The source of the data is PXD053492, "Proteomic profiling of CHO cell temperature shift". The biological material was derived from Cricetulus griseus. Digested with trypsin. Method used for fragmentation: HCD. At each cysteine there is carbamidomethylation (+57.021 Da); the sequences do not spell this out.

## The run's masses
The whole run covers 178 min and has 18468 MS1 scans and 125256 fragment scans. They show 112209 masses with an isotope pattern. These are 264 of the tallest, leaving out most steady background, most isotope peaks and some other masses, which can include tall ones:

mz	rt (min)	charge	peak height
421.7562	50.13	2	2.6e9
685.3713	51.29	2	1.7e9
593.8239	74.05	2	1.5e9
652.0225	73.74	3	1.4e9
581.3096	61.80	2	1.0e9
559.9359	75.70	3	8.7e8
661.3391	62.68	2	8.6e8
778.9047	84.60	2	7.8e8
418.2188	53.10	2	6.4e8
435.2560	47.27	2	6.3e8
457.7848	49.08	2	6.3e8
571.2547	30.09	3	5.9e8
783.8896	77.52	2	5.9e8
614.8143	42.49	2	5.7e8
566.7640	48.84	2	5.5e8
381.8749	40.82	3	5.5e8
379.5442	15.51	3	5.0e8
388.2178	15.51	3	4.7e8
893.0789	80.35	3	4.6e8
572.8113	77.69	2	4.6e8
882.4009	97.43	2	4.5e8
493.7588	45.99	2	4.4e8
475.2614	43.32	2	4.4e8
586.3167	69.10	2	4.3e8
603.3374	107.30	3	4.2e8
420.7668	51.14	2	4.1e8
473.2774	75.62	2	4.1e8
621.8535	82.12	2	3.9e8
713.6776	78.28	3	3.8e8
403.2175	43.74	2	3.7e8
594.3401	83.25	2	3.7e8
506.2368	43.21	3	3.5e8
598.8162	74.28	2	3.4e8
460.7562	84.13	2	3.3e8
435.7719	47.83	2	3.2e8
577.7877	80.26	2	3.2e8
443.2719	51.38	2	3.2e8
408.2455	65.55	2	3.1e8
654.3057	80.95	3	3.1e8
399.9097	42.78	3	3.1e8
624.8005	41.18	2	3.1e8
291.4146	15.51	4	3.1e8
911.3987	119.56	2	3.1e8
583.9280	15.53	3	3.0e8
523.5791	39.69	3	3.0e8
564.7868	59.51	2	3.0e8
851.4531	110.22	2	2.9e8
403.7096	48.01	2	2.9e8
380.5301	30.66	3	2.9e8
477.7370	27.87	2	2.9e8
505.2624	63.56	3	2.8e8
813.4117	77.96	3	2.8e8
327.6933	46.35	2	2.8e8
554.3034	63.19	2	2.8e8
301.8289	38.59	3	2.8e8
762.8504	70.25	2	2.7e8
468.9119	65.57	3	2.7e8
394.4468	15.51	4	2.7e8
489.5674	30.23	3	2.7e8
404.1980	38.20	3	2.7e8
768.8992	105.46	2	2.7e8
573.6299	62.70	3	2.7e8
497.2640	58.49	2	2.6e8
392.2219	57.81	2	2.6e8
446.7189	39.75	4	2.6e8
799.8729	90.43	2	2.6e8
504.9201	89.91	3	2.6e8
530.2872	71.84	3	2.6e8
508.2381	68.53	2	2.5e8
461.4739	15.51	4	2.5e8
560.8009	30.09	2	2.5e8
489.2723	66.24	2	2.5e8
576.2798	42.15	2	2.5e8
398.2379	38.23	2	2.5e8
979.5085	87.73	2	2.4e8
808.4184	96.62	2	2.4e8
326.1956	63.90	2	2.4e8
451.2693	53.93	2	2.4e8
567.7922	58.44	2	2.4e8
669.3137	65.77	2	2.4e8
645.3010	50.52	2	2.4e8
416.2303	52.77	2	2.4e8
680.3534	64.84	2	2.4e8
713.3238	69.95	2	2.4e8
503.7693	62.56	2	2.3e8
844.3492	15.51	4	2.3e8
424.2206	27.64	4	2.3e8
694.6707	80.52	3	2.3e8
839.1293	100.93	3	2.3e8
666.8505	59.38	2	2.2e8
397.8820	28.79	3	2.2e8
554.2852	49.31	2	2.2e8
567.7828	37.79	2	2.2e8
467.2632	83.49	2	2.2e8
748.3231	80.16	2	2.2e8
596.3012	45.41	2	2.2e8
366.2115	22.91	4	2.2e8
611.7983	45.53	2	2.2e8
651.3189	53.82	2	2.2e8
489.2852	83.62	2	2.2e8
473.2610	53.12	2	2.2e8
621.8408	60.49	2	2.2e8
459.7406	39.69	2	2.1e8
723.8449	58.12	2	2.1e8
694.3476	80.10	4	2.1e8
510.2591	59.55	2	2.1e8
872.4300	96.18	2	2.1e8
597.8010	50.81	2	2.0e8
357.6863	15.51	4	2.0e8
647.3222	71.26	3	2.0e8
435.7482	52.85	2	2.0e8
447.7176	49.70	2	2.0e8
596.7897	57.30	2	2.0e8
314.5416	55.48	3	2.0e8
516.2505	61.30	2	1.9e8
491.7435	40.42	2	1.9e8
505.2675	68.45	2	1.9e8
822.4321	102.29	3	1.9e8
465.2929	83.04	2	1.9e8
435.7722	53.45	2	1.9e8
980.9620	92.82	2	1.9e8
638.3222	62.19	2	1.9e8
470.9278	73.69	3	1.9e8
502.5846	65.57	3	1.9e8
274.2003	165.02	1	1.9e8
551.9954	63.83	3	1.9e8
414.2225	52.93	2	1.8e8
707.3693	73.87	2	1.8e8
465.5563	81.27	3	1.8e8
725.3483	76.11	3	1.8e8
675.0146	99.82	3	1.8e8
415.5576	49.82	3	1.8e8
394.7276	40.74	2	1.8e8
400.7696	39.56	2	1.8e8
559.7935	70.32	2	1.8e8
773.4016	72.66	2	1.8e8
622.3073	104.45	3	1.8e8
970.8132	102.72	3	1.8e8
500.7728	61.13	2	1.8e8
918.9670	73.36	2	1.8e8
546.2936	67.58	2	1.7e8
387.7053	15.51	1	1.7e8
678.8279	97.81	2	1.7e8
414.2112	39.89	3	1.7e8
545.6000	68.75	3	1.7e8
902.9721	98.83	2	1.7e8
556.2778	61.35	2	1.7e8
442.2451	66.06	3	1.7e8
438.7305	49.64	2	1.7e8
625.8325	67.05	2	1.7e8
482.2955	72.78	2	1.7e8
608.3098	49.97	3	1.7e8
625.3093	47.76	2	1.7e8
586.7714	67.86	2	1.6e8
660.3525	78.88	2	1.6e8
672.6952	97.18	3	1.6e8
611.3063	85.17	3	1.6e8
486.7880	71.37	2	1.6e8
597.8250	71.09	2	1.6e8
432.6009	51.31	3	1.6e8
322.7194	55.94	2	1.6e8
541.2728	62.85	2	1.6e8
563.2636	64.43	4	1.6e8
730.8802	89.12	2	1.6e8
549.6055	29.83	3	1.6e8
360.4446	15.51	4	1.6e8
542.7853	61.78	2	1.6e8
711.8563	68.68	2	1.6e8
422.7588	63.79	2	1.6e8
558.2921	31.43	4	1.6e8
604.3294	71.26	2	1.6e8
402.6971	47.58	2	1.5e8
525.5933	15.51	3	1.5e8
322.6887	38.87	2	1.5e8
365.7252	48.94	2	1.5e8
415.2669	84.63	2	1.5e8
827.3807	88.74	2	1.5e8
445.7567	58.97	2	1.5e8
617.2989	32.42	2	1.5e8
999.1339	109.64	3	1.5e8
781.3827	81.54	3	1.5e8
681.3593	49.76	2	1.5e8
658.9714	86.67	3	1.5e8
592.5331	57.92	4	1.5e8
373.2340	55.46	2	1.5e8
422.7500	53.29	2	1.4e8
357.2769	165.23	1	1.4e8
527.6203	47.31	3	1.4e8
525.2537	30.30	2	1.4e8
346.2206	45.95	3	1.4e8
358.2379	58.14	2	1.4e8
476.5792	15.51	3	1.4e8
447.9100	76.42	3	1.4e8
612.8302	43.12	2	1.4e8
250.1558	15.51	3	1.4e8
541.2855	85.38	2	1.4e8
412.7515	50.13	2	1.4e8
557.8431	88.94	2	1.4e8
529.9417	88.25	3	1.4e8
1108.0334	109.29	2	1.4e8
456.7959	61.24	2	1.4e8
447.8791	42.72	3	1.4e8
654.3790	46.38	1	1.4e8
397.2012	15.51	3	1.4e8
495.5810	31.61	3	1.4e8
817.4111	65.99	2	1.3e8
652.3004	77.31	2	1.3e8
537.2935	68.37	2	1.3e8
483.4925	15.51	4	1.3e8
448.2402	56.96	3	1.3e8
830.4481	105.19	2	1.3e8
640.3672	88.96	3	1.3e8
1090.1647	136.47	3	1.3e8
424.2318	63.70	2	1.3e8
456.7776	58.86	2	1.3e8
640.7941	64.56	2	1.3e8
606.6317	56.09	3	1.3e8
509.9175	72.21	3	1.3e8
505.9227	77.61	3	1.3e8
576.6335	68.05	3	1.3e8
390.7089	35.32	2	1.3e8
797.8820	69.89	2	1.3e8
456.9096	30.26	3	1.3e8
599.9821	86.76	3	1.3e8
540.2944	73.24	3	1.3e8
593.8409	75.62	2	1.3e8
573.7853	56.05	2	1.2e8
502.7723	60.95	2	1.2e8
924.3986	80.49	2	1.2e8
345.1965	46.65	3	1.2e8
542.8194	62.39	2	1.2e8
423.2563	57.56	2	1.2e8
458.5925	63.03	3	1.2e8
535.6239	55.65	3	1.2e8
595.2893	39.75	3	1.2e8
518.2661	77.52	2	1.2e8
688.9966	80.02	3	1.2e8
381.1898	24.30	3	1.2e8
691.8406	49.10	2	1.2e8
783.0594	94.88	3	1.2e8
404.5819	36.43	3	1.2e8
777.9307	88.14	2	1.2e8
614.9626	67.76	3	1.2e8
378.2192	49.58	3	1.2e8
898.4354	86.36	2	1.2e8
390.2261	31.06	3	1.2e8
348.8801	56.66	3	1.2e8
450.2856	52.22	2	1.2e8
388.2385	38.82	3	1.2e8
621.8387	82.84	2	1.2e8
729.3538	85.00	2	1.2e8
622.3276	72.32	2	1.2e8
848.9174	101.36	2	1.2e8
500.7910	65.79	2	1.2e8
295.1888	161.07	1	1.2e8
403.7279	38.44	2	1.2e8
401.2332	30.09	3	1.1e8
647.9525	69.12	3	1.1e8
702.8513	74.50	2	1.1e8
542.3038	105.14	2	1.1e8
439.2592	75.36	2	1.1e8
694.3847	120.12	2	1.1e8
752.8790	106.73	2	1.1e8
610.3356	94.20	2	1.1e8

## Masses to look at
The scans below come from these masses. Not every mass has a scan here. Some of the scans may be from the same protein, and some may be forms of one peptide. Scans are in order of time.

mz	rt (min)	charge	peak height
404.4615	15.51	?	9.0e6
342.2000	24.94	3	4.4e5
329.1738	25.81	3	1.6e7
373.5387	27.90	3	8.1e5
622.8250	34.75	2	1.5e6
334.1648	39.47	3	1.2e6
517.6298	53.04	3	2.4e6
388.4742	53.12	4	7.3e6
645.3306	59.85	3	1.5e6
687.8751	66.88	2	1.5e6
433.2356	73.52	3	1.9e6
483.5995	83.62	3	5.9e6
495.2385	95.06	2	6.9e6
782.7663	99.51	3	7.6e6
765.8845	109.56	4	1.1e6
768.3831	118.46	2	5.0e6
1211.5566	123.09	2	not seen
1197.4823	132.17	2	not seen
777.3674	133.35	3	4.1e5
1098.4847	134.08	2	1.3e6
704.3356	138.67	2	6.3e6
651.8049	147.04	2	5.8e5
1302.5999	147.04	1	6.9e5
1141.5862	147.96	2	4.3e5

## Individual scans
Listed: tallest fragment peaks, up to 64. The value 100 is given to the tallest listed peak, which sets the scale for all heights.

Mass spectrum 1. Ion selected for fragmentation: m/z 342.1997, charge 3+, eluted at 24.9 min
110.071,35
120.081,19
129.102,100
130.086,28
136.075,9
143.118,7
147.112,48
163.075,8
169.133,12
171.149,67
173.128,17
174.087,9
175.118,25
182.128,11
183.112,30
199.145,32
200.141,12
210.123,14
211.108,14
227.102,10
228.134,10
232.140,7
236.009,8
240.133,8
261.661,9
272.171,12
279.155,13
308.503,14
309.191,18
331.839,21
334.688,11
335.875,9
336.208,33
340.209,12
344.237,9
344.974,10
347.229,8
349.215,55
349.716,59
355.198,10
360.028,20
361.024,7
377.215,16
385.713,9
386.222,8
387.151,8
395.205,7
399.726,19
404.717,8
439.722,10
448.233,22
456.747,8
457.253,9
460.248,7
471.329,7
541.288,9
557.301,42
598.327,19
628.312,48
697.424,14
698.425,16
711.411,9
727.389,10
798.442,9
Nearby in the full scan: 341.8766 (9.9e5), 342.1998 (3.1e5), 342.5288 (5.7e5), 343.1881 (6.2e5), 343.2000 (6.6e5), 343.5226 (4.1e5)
Peak identities: 171.149 -> a2, 628.312 -> y6, 110.071 -> imm. H, 199.145 -> b2, 175.118 -> y1, 355.198 -> y7-H2O^2+, 727.389 -> y7, 541.288 -> y5, 404.717 -> y8-H2O^2+
Peptide matches:
#1 VVVVSSAAHR - 0.99
From: Dehydrogenase/reductase SDR family member 13 (Dhrs13, A0A9J7GD64)

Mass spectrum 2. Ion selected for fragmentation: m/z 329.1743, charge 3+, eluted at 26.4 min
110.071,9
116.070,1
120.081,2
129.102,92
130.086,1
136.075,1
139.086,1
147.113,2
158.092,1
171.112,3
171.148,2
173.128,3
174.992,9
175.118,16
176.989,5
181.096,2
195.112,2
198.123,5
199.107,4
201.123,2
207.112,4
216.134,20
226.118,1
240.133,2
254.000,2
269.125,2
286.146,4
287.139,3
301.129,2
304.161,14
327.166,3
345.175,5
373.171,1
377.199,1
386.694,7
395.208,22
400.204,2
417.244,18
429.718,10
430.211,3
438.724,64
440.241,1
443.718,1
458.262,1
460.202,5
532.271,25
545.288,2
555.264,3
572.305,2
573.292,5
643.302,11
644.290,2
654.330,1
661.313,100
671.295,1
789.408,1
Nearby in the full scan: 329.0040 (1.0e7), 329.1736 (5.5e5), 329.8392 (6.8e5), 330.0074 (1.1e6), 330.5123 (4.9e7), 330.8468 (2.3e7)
Peak identities: 532.271 -> y4, 417.244 -> y3, 175.118 -> y1, 304.161 -> y2, 110.071 -> imm. H, 286.146 -> y2-H2O, 287.139 -> y2-NH3, 158.092 -> y1-NH3
Peptide matches:
#1 KHTSDLER - 0.70
#2 anything else - 0.30
From: WASP homolog-associated protein with actin, membranes and microtubules isoform X2 (Whamm, A0A9J7FLD9), if the peptide is right

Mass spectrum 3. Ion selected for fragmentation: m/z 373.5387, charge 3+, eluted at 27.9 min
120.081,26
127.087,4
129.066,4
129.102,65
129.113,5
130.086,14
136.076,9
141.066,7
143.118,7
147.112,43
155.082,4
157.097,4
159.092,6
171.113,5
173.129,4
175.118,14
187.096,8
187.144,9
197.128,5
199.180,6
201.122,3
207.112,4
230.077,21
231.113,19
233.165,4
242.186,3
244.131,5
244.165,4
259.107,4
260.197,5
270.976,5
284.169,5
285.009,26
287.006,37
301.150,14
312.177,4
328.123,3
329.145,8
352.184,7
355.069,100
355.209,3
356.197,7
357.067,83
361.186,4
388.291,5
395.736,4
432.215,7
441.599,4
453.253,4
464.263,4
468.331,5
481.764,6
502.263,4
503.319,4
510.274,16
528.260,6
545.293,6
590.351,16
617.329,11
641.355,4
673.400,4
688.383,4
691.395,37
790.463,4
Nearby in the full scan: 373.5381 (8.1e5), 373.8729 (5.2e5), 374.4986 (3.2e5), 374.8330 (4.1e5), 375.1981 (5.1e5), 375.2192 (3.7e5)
Peak identities: 129.102 -> a2, 147.112 -> y1, 691.395 -> y6, 230.077 -> internal GGD, 510.274 -> y10^2+, 590.351 -> y5, 301.150 -> a4, 130.086 -> y1-NH3, 329.145 -> b4, 481.764 -> y9^2+, 260.197 -> y2, 388.291 -> y3, 157.097 -> b2, 503.319 -> y4, 395.736 -> y7^2+, 790.463 -> y7, 453.253 -> y8^2+, 242.186 -> y2-H2O
Peptide matches:
#1 VGGDVTSDKLK - 0.99
From: leucine--tRNA ligase (Lars2, G3HWS5)

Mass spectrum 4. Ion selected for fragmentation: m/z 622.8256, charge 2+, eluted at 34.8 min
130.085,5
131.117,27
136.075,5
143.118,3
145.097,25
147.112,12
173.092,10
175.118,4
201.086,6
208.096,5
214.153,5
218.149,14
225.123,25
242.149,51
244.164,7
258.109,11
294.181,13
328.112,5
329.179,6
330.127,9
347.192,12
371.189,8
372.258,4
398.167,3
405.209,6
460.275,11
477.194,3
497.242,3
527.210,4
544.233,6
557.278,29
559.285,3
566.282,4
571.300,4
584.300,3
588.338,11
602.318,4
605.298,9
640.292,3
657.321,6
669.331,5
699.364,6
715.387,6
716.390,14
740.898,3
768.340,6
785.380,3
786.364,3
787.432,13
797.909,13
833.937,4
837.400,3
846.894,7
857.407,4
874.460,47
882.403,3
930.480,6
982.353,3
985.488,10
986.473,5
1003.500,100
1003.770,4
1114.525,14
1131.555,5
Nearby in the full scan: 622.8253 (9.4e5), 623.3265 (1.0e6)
Peak identities: 1003.500 -> y9, 242.149 -> b2, 874.460 -> y8, 557.278 -> y10-H2O^2+, 225.123 -> b2-NH3, 716.390 -> y6, 1114.525 -> y10-NH3, 218.149 -> y2, 787.432 -> y7, 147.112 -> y1, 347.192 -> y3, 460.275 -> y4, 588.338 -> y5, 258.109 -> internal QE, 173.092 -> internal EA-CO, 985.488 -> y9-H2O, 371.189 -> b3, 699.364 -> y6-NH3, 768.340 -> b7-NH3, 329.179 -> y3-H2O, 201.086 -> internal EA, 657.321 -> b6, 1131.555 -> y10, 986.473 -> y9-NH3, 130.085 -> y1-NH3, 214.153 -> a2, 571.300 -> y5-NH3, 566.282 -> y10^2+, 640.292 -> b6-NH3, 785.380 -> b7
Peptide matches:
#1 IQESAQQIEAK - 0.99
From: Uveal autoantigen with coiled-coil domains and ankyrin repeats (Uaca, A0A8C2L8F7)

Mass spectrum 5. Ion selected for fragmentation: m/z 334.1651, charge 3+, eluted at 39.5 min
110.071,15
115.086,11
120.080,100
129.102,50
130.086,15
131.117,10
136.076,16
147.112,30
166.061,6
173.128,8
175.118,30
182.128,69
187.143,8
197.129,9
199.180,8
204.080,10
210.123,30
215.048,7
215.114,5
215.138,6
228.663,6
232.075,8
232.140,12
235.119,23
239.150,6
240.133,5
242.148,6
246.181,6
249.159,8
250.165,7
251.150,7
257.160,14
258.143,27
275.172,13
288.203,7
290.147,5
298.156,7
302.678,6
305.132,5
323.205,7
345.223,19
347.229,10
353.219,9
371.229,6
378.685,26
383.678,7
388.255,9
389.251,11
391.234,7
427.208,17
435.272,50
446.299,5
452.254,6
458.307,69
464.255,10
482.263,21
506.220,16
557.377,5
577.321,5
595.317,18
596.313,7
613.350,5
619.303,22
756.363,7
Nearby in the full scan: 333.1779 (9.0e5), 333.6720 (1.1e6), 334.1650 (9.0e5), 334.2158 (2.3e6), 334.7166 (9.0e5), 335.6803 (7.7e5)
Peak identities: 120.080 -> imm. F, 175.118 -> y1, 378.685 -> y6^2+, 619.303 -> y5, 427.208 -> y7^2+, 506.220 -> y4, 110.071 -> imm. H, 756.363 -> y6, 290.147 -> y2
Peptide matches:
#1 FPHLSEDR - 0.99
From: Large ribosomal subunit protein uL29m (Mrpl47, A0A061IPD4)

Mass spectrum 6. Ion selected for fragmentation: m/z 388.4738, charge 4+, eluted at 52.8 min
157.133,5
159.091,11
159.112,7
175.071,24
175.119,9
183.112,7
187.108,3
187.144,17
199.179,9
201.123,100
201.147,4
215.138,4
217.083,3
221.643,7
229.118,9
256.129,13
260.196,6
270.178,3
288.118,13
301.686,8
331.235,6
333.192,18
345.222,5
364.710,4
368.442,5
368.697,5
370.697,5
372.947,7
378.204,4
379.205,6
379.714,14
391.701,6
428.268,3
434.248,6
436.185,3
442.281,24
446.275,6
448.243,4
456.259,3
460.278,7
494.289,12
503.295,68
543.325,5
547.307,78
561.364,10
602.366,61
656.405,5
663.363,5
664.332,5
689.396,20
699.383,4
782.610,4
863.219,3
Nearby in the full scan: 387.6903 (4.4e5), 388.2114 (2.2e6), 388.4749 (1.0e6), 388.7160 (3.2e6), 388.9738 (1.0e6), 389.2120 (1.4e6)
Peak identities: 442.281 -> y4, 379.714 -> b7^2+, 494.289 -> y9^2+, 175.119 -> y1, 199.179 -> a2, 221.643 -> y4^2+, 543.325 -> y5, 345.222 -> y3, 656.405 -> y6, 448.243 -> b8^2+
Peptide matches:
#1 LLAEHPPHLTPGIR - 0.90
From: Phosphoserine phosphatase (I79_017662, G3I2M2)

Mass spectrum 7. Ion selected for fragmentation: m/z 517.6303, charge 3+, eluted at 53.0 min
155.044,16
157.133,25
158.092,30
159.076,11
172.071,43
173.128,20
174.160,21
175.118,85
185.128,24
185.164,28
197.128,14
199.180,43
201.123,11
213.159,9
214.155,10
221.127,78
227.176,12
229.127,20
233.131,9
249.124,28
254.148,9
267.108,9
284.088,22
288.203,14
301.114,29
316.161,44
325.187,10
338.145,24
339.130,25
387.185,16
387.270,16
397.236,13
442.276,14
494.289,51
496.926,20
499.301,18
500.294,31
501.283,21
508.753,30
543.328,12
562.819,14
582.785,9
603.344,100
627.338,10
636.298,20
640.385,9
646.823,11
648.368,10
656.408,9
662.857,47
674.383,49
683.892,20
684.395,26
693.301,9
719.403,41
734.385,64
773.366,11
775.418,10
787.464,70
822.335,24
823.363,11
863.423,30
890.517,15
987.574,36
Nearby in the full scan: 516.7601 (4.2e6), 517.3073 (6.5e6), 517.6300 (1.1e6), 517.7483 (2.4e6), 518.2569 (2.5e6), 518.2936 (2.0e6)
The same neutral mass as scan 6, at another charge and at about the same time. Recurring here: that scan's y1, y4, y5, y6 and y9^2+.
Peak identities: 175.118 -> y1, 494.289 -> y9^2+, 662.857 -> y12^2+, 199.180 -> a2, 719.403 -> y13^2+, 987.574 -> y9, 158.092 -> y1-NH3, 338.145 -> internal AEH, 890.517 -> y8, 442.276 -> y4, 288.203 -> y2, 562.819 -> y10^2+, 397.236 -> y7^2+, 543.328 -> y5, 227.176 -> b2, 627.338 -> y11^2+, 656.408 -> y6
Peptide matches:
#1 LLAEHPPHLTPGIR - 0.99
From: Phosphoserine phosphatase (I79_017662, G3I2M2)

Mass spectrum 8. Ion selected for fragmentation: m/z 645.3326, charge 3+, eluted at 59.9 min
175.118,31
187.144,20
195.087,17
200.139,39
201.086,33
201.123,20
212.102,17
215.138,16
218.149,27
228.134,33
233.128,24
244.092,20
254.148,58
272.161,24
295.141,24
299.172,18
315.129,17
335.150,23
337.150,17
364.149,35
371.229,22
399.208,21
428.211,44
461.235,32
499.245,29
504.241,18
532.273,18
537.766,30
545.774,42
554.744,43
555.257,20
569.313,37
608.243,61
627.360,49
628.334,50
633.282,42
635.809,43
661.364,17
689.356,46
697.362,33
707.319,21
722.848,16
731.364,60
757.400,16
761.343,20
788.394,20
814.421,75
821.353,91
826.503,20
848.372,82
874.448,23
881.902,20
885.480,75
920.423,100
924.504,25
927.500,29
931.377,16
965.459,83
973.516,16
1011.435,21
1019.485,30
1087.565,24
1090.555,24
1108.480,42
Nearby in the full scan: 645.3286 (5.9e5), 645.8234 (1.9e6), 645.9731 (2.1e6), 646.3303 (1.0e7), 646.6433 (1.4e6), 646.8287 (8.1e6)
Peak identities: 848.372 -> y7, 554.744 -> y9^2+, 633.282 -> y5, 1108.480 -> y9, 175.118 -> y1, 1011.435 -> y8, 761.343 -> y6, 826.503 -> b7, 504.241 -> y4
Peptide matches:
#1 LKQLTIEPYSQEEAER - 0.90
From: Zinc finger protein 593 (Znf593, G3I3E0)
Likely co-fragmented peptide: MTQNPNYYNLQGISHR [z=3] - 399.208 -> y3, 569.313 -> y5, 924.504 -> y8, 1087.565 -> y9

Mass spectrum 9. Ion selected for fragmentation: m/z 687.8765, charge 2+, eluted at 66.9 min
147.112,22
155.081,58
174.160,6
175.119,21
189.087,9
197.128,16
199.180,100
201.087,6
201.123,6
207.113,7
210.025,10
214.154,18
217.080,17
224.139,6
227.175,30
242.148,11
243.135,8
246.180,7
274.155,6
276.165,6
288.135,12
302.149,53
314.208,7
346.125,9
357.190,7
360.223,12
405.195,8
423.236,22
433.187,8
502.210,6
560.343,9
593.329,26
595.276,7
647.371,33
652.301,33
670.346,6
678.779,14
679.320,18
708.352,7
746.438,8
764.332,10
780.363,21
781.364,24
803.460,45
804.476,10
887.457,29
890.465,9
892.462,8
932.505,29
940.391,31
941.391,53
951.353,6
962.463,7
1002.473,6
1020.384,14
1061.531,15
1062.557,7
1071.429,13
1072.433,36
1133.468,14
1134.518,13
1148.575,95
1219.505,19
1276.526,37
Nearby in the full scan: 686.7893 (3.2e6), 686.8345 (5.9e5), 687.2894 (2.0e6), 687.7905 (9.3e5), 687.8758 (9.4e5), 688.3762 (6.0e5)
Peak identities: 199.180 -> a2, 1148.575 -> y11, 803.460 -> y8, 647.371 -> y6, 227.175 -> b2, 932.505 -> y9, 147.112 -> y1, 360.223 -> y3, 560.343 -> y5, 346.125 -> internal SEE, 746.438 -> y7, 314.208 -> b3, 246.180 -> y2
Peptide matches:
#1 LISEEGVSSLNVK - 0.99
From: Mitochondrial proton/calcium exchanger protein (Letm1, A0A9J7EYX3)

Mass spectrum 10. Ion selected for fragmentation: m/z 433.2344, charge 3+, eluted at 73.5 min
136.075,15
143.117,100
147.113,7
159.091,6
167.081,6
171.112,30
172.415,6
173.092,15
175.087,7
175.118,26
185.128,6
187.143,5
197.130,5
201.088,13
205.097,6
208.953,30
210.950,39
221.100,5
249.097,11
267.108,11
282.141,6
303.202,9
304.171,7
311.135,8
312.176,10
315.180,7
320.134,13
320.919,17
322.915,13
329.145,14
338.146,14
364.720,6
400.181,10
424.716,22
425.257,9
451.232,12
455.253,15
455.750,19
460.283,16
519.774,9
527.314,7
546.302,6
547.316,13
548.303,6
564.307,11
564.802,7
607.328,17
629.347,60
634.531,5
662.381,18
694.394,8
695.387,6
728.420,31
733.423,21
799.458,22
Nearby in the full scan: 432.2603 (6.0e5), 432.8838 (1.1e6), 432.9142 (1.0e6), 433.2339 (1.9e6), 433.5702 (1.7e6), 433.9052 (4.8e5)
Peak identities: 143.117 -> a2, 629.347 -> y5, 728.420 -> y6, 171.112 -> b2, 175.118 -> y1, 799.458 -> y7, 455.750 -> y8-NH3^2+, 173.092 -> internal AE-CO, 329.145 -> internal AEQ, 201.088 -> internal AE, 564.307 -> y10^2+, 312.176 -> y2, 400.181 -> internal AEQA, 425.257 -> y3, 519.774 -> y9-H2O^2+, 311.135 -> internal AEQ-H2O, 315.180 -> y5^2+, 185.128 -> internal LA, 364.720 -> y6^2+, 205.097 -> internal GF
Peptide matches:
#1 GLAEQAVGFIHR - 0.90
From: Steryl-sulfatase (LOC113838854, A0A9J7K1Z7)

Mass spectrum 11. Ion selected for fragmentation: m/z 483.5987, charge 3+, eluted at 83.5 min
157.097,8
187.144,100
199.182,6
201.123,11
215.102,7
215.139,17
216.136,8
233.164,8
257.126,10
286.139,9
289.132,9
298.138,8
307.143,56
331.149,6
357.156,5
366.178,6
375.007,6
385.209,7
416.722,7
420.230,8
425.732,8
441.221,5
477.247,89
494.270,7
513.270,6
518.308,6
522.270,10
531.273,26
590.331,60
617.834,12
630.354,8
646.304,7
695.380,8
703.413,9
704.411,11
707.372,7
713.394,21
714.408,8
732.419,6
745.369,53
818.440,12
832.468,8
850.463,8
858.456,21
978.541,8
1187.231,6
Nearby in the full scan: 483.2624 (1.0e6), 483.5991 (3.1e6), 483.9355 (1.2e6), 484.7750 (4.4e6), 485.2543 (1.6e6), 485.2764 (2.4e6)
Peak identities: nothing assigned
Peptide matches: unassigned

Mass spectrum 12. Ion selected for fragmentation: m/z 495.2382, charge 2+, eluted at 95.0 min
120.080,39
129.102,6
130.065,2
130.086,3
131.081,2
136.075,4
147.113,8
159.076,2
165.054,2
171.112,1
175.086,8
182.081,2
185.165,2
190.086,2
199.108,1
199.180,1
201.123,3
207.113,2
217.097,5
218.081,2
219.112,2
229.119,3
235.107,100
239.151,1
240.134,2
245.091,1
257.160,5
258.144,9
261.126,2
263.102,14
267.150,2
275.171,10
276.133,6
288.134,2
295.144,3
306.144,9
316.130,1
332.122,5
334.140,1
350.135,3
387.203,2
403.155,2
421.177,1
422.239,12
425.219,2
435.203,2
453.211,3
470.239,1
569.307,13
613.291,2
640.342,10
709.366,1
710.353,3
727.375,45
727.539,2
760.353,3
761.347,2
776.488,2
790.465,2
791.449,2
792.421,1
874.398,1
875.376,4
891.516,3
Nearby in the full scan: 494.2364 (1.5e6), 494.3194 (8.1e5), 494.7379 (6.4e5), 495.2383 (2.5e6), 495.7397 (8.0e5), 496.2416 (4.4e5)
Peak identities: 235.107 -> a2, 727.375 -> y6, 120.080 -> imm. F, 263.102 -> b2, 569.307 -> y4, 422.239 -> y3, 640.342 -> y5, 275.171 -> y2, 258.144 -> y2-NH3, 306.144 -> internal FSA, 147.113 -> y1, 129.102 -> y1-H2O, 276.133 -> internal FQ, 257.160 -> y2-H2O, 332.122 -> b3-H2O, 453.211 -> internal FSAF, 710.353 -> y6-NH3, 130.086 -> y1-NH3, 350.135 -> b3, 295.144 -> internal FF, 267.150 -> internal FF-CO, 159.076 -> internal SA, 131.081 -> internal SA-CO, 219.112 -> internal AF, 288.134 -> internal FSA-H2O, 709.366 -> y6-H2O, 245.091 -> b2-H2O
Peptide matches:
#1 DFSAFFQK - 0.99
From: Mitochondrial proton/calcium exchanger protein (Letm1, A0A9J7EYX3)

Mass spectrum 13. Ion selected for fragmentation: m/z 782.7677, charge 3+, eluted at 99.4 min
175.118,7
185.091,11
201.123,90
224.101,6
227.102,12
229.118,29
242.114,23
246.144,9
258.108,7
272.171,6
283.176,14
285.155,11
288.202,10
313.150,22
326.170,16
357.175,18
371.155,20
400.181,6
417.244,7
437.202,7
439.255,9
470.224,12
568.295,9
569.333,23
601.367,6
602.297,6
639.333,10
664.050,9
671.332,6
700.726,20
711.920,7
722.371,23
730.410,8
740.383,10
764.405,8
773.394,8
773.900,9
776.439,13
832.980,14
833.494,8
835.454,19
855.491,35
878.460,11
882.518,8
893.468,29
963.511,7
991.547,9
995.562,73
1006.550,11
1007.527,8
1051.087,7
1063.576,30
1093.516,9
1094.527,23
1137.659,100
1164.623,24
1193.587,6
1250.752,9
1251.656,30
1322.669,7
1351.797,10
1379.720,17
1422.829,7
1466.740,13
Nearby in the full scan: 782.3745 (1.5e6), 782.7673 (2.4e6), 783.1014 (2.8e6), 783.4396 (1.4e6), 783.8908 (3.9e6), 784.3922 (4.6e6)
Peak identities: 1137.659 -> y11, 201.123 -> a2, 995.562 -> y19^2+, 855.491 -> y8, 229.118 -> b2, 569.333 -> y11^2+, 357.175 -> b3, 326.170 -> internal PEV, 832.980 -> y16^2+, 283.176 -> internal PGK, 776.439 -> y15^2+, 227.102 -> internal PE, 1351.797 -> y13, 639.333 -> internal PEVLEA, 568.295 -> internal PEVLE, 1250.752 -> y12, 439.255 -> internal PEVL, 882.518 -> y17^2+, 711.920 -> y14^2+, 1422.829 -> y14, 1051.087 -> y20-NH3^2+, 258.108 -> internal GAE, 437.202 -> b4-NH3
Peptide matches:
#1 DIQPEVLEATIPGKPGAELQLK - 0.90
From: Mitochondrial proton/calcium exchanger protein (Letm1, A0A9J7EYX3)

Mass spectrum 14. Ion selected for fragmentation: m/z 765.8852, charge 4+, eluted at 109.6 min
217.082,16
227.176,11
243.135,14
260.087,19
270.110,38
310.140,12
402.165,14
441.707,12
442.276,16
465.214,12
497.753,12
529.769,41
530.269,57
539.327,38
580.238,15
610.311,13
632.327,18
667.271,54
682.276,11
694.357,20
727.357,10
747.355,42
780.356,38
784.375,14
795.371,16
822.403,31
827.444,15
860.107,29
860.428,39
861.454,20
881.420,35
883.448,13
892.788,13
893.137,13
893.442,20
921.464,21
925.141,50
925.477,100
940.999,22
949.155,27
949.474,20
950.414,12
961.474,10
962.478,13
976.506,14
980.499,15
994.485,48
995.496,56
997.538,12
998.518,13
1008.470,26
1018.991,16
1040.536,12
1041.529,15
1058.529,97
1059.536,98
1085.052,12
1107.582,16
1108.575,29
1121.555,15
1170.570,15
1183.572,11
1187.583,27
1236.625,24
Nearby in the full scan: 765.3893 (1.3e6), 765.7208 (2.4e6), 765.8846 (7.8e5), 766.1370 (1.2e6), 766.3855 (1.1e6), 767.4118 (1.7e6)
Peak identities: 925.477 -> y25^3+ M+1, 667.271 -> y6, 925.141 -> y25^3+, 780.356 -> y7, 270.110 -> b3-H2O, 1008.470 -> y9, 893.442 -> y8, 217.082 -> b2, 1018.991 -> y18^2+, 580.238 -> y5, 1121.555 -> y10, 892.788 -> y24^3+, 465.214 -> y4
Peptide matches:
#1 DTAPVLEGLKGEEITKEEIDILSDACSK - 0.90
From: Mitochondrial proton/calcium exchanger protein (Letm1, A0A9J7EYX3)

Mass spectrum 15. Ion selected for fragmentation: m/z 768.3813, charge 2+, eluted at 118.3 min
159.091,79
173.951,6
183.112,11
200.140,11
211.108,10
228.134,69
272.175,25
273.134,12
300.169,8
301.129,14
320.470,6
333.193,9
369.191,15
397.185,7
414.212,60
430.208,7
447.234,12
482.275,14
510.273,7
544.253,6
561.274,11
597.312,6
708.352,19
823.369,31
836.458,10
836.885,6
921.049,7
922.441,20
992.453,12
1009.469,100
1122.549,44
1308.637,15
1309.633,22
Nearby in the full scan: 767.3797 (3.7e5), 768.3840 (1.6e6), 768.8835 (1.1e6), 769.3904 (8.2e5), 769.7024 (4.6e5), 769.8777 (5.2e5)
Peak identities: 1009.469 -> y8, 159.091 -> imm. W, 228.134 -> b2, 414.212 -> b3, 1122.549 -> y9, 823.369 -> y6, 272.175 -> internal WL-CO, 1309.633 -> y10 M+1, 922.441 -> y7, 708.352 -> y5, 1308.637 -> y10, 301.129 -> internal NW, 273.134 -> internal NW-CO, 447.234 -> y3, 992.453 -> y8-NH3, 200.140 -> a2, 561.274 -> y4, 211.108 -> b2-NH3, 333.193 -> y2, 300.169 -> internal WL, 397.185 -> b3-NH3, 510.273 -> b4-NH3, 430.208 -> y3-NH3, 544.253 -> y4-NH3, 597.312 -> b5-NH3
Peptide matches:
#1 LNWLSVDFNNWK - 0.99
From: Prostaglandin E synthase 3 (I79_013473, G3HRM9)

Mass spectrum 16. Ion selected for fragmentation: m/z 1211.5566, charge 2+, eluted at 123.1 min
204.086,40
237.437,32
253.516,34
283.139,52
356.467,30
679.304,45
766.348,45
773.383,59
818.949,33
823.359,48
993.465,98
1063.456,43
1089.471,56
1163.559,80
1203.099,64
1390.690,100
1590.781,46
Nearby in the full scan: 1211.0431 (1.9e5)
Peak identities: nothing assigned
Peptide matches: not identified

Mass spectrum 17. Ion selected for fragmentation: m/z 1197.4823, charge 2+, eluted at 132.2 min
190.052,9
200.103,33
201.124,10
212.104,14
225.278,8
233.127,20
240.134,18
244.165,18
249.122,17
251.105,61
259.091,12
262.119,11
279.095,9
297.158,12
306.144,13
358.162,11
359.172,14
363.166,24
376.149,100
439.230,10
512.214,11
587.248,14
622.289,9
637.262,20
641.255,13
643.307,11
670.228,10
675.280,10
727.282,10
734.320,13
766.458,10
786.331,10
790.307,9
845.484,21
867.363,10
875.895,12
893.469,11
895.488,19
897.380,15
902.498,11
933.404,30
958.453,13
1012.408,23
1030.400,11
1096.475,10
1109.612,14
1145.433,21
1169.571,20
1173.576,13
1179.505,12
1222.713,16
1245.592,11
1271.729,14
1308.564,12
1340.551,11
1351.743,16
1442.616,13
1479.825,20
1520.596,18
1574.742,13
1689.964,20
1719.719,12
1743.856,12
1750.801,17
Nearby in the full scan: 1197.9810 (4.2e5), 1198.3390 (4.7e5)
Peak identities: nothing assigned
Peptide matches: unidentified

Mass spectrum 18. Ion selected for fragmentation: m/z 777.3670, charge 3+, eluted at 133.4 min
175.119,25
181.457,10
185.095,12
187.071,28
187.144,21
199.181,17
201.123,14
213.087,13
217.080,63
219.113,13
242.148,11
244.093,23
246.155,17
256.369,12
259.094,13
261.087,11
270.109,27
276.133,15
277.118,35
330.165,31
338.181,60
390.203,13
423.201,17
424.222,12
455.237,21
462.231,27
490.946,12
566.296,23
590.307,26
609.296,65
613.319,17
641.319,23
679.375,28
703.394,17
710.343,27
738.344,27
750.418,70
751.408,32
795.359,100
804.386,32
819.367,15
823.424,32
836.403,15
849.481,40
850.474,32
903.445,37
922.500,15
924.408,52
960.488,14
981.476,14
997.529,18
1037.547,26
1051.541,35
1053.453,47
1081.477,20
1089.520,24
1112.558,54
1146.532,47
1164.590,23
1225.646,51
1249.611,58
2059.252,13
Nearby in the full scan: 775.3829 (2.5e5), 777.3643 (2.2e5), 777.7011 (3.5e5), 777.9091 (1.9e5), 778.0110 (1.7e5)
Peak identities: 750.418 -> y6, 338.181 -> y2, 1249.611 -> y11, 849.481 -> y7, 679.375 -> y5, 270.109 -> internal PDG, 1037.547 -> y9, 175.119 -> y1, 566.296 -> y4, 1081.477 -> b9, 423.201 -> b3, 836.403 -> b7, 819.367 -> b7-NH3, 276.133 -> b2
Peptide matches:
#1 QFFIGENMNPDGMVALLDYR - 0.99
From: Translationally-controlled tumor protein (Tpt1, A0A8C2MTK2)

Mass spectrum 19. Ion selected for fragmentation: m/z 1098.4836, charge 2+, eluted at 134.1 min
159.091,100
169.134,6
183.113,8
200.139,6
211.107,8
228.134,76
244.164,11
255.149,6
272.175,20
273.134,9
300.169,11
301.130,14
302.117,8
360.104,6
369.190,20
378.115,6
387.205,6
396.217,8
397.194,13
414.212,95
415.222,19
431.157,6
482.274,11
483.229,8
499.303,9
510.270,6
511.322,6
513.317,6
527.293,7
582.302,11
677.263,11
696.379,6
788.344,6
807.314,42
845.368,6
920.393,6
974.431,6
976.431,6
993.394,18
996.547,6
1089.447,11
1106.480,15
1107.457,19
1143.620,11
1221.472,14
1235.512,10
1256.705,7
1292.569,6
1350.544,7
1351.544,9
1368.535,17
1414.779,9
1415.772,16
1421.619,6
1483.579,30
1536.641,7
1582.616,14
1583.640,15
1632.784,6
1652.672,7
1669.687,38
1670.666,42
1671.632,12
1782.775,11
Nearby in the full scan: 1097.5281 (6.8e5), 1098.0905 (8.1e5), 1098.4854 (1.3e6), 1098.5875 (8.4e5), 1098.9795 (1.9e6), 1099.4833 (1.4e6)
Relative to scan 15, the neutral mass is about 660.20 Da heavier. Shared peaks include scan 15's b2 and b3. Moved by the same mass: that scan's y2 to 993.394 (y7 here), y3 to 1107.457 (y8 here), y4 to 1221.472 (y9 here), y5 to 1368.535 (y10 here), y6 to 1483.579 (y11 here).
Peak identities: 159.091 -> imm. W, 414.212 -> b3, 228.134 -> b2, 807.314 -> y6, 1669.687 -> y13, 1483.579 -> y11, 369.190 -> internal WLS-H2O, 272.175 -> internal WL-CO, 415.222 -> internal LSVD, 1107.457 -> y8, 993.394 -> y7, 1368.535 -> y10, 301.130 -> internal NW, 1221.472 -> y9, 1582.616 -> y12, 397.194 -> b3-NH3, 1782.775 -> y14, 300.169 -> internal WL, 1089.447 -> y8-H2O, 1351.544 -> y10-NH3, 499.303 -> a4, 273.134 -> internal NW-CO, 211.107 -> b2-NH3, 527.293 -> b4, 1652.672 -> y13-NH3, 1350.544 -> y10-H2O, 387.205 -> internal WLS, 378.115 -> y3, 431.157 -> internal DWE, 360.104 -> y3-H2O, 200.139 -> a2, 696.379 -> b6-NH3, 510.270 -> b4-NH3, 1632.784 -> b13
Peptide matches:
#1 LNWLSVDFNNWKDWEDD - 0.99
From: Prostaglandin E synthase 3 (I79_013473, G3HRM9)

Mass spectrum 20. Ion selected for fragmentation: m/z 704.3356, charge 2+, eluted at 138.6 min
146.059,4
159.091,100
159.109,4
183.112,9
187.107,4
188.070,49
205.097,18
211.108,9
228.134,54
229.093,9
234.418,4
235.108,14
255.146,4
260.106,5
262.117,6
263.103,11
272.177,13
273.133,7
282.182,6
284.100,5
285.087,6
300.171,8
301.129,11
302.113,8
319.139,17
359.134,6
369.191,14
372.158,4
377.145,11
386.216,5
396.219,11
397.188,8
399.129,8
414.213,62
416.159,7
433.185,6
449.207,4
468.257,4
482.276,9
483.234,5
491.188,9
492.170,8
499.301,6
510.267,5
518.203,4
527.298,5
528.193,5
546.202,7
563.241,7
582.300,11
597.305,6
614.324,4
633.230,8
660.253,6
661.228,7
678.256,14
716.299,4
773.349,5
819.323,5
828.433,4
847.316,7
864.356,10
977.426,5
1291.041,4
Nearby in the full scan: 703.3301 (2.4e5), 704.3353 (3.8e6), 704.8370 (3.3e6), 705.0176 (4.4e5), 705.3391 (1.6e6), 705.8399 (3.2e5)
Against scan 15, this peptide measures about 128.09 Da lighter. Recurring here: scan 15's b2 and b3. Moved by the same mass: that scan's y2 to 205.097 (y1 here), y3 to 319.139 (y2 here), y4 to 433.185 (y3 here).
Peak identities: 159.091 -> imm. W, 414.213 -> b3, 228.134 -> b2, 205.097 -> y1, 319.139 -> y2, 678.256 -> y5-NH3, 235.108 -> internal DF-CO, 272.177 -> internal WL-CO, 263.103 -> internal DF, 377.145 -> internal DFN, 301.129 -> y2-H2O, 864.356 -> y7-NH3, 229.093 -> internal NN, 211.108 -> b2-NH3, 491.188 -> internal DFNN, 300.171 -> internal WL, 397.188 -> b3-NH3, 302.113 -> y2-NH3, 416.159 -> y3-NH3, 499.301 -> a4, 597.305 -> b5-NH3, 433.185 -> y3, 262.117 -> internal FN, 386.216 -> a3, 527.298 -> b4, 510.267 -> b4-NH3, 977.426 -> y8-NH3, 187.107 -> internal SV, 614.324 -> b5, 828.433 -> b7
Peptide matches:
#1 LNWLSVDFNNW - 0.99
From: Prostaglandin E synthase 3 (I79_013473, G3HRM9)

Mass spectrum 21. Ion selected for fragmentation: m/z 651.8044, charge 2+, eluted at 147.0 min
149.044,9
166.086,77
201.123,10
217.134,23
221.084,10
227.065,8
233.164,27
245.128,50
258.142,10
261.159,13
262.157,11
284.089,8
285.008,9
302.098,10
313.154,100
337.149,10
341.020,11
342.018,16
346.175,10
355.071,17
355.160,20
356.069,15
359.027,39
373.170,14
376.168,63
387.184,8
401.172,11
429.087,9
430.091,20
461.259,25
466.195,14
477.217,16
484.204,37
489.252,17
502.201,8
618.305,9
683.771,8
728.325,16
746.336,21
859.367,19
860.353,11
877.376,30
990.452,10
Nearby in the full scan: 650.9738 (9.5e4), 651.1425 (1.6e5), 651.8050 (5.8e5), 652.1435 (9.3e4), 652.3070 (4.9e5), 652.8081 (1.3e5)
Peak identities: 313.154 -> y2, 166.086 -> y1, 376.168 -> internal PFM, 484.204 -> b5-H2O, 877.376 -> b8, 746.336 -> b7, 859.367 -> b8-H2O, 489.252 -> internal PFMI, 477.217 -> internal TPFM, 728.325 -> b7-H2O, 373.170 -> internal DGVT, 346.175 -> internal TPF, 990.452 -> b9, 302.098 -> b3, 258.142 -> internal GVT, 284.089 -> b3-H2O, 227.065 -> b2-H2O
Peptide matches:
#1 EDGVTPFMIFF - 0.99
From: Translationally-controlled tumor protein (Tpt1, A0A8C2MTK2)

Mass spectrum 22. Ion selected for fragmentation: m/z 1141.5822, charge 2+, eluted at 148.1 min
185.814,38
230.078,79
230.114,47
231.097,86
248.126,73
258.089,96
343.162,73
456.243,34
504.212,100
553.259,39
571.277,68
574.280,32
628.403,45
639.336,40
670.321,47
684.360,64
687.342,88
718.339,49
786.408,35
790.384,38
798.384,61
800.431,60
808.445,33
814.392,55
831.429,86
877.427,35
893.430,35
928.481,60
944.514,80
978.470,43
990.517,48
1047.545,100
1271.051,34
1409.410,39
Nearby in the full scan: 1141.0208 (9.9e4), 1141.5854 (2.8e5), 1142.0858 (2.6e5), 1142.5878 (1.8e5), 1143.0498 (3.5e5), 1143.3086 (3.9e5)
Peak identities: 1047.545 -> y9, 831.429 -> b7, 231.097 -> y2-NH3, 944.514 -> b8, 230.078 -> b2, 248.126 -> y2, 343.162 -> b3, 571.277 -> b5, 684.360 -> b6, 230.114 -> y2-H2O, 553.259 -> b5-H2O, 456.243 -> b4
Peptide matches:
#1 DNIIDLFLYQPQYLNAIQT - 0.99
From: Eukaryotic translation initiation factor 3 subunit E (Eif3e, A0A8C2LQW5)

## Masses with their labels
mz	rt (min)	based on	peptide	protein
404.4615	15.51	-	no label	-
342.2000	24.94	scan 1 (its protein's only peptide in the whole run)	VVVVSSAAHR	Dhrs13 (rests on one peptide)
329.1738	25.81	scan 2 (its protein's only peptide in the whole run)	KHTSDLER (uncertain)	Whamm, if the peptide is right (rests on one peptide)
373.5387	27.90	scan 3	VGGDVTSDKLK	Lars2
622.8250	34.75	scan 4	IQESAQQIEAK	Uaca
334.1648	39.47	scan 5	FPHLSEDR	Mrpl47
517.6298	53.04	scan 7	LLAEHPPHLTPGIR	Phosphoserine phosphatase (G3I2M2)
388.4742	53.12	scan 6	LLAEHPPHLTPGIR	Phosphoserine phosphatase (G3I2M2)
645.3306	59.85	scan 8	LKQLTIEPYSQEEAER	Znf593
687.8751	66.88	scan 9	LISEEGVSSLNVK	Letm1
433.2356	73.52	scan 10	GLAEQAVGFIHR	Steryl-sulfatase (A0A9J7K1Z7)
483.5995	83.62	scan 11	no label	-
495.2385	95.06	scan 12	DFSAFFQK	Letm1
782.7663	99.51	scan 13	DIQPEVLEATIPGKPGAELQLK	Letm1
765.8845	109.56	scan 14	DTAPVLEGLKGEEITKEEIDILSDACSK	Letm1
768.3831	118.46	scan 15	LNWLSVDFNNWK	Prostaglandin E synthase 3 (G3HRM9)
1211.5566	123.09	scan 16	no label	-
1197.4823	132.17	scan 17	no label	-
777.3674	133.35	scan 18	QFFIGENMNPDGMVALLDYR	Tpt1
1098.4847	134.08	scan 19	LNWLSVDFNNWKDWEDD	Prostaglandin E synthase 3 (G3HRM9)
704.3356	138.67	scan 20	LNWLSVDFNNW	Prostaglandin E synthase 3 (G3HRM9)
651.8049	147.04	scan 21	EDGVTPFMIFF	Tpt1
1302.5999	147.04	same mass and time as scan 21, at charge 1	EDGVTPFMIFF	Tpt1
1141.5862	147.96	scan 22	DNIIDLFLYQPQYLNAIQT	Eif3e

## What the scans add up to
- Scans 9, 12, 13 and 14: 4 peptides of Mitochondrial proton/calcium exchanger protein (Letm1, A0A9J7EYX3). These scans cover residues 429-436, 505-517, 637-658 and 671-698 of its 883 residues.
- Scans 15, 19 and 20: 3 peptides of Prostaglandin E synthase 3 (I79_013473, G3HRM9). These scans cover residues 95-111 of its 214 residues.
- Scans 18 and 21: 2 peptides of Translationally-controlled tumor protein (Tpt1, A0A8C2MTK2). These scans cover residues 133-163 of its 176 residues.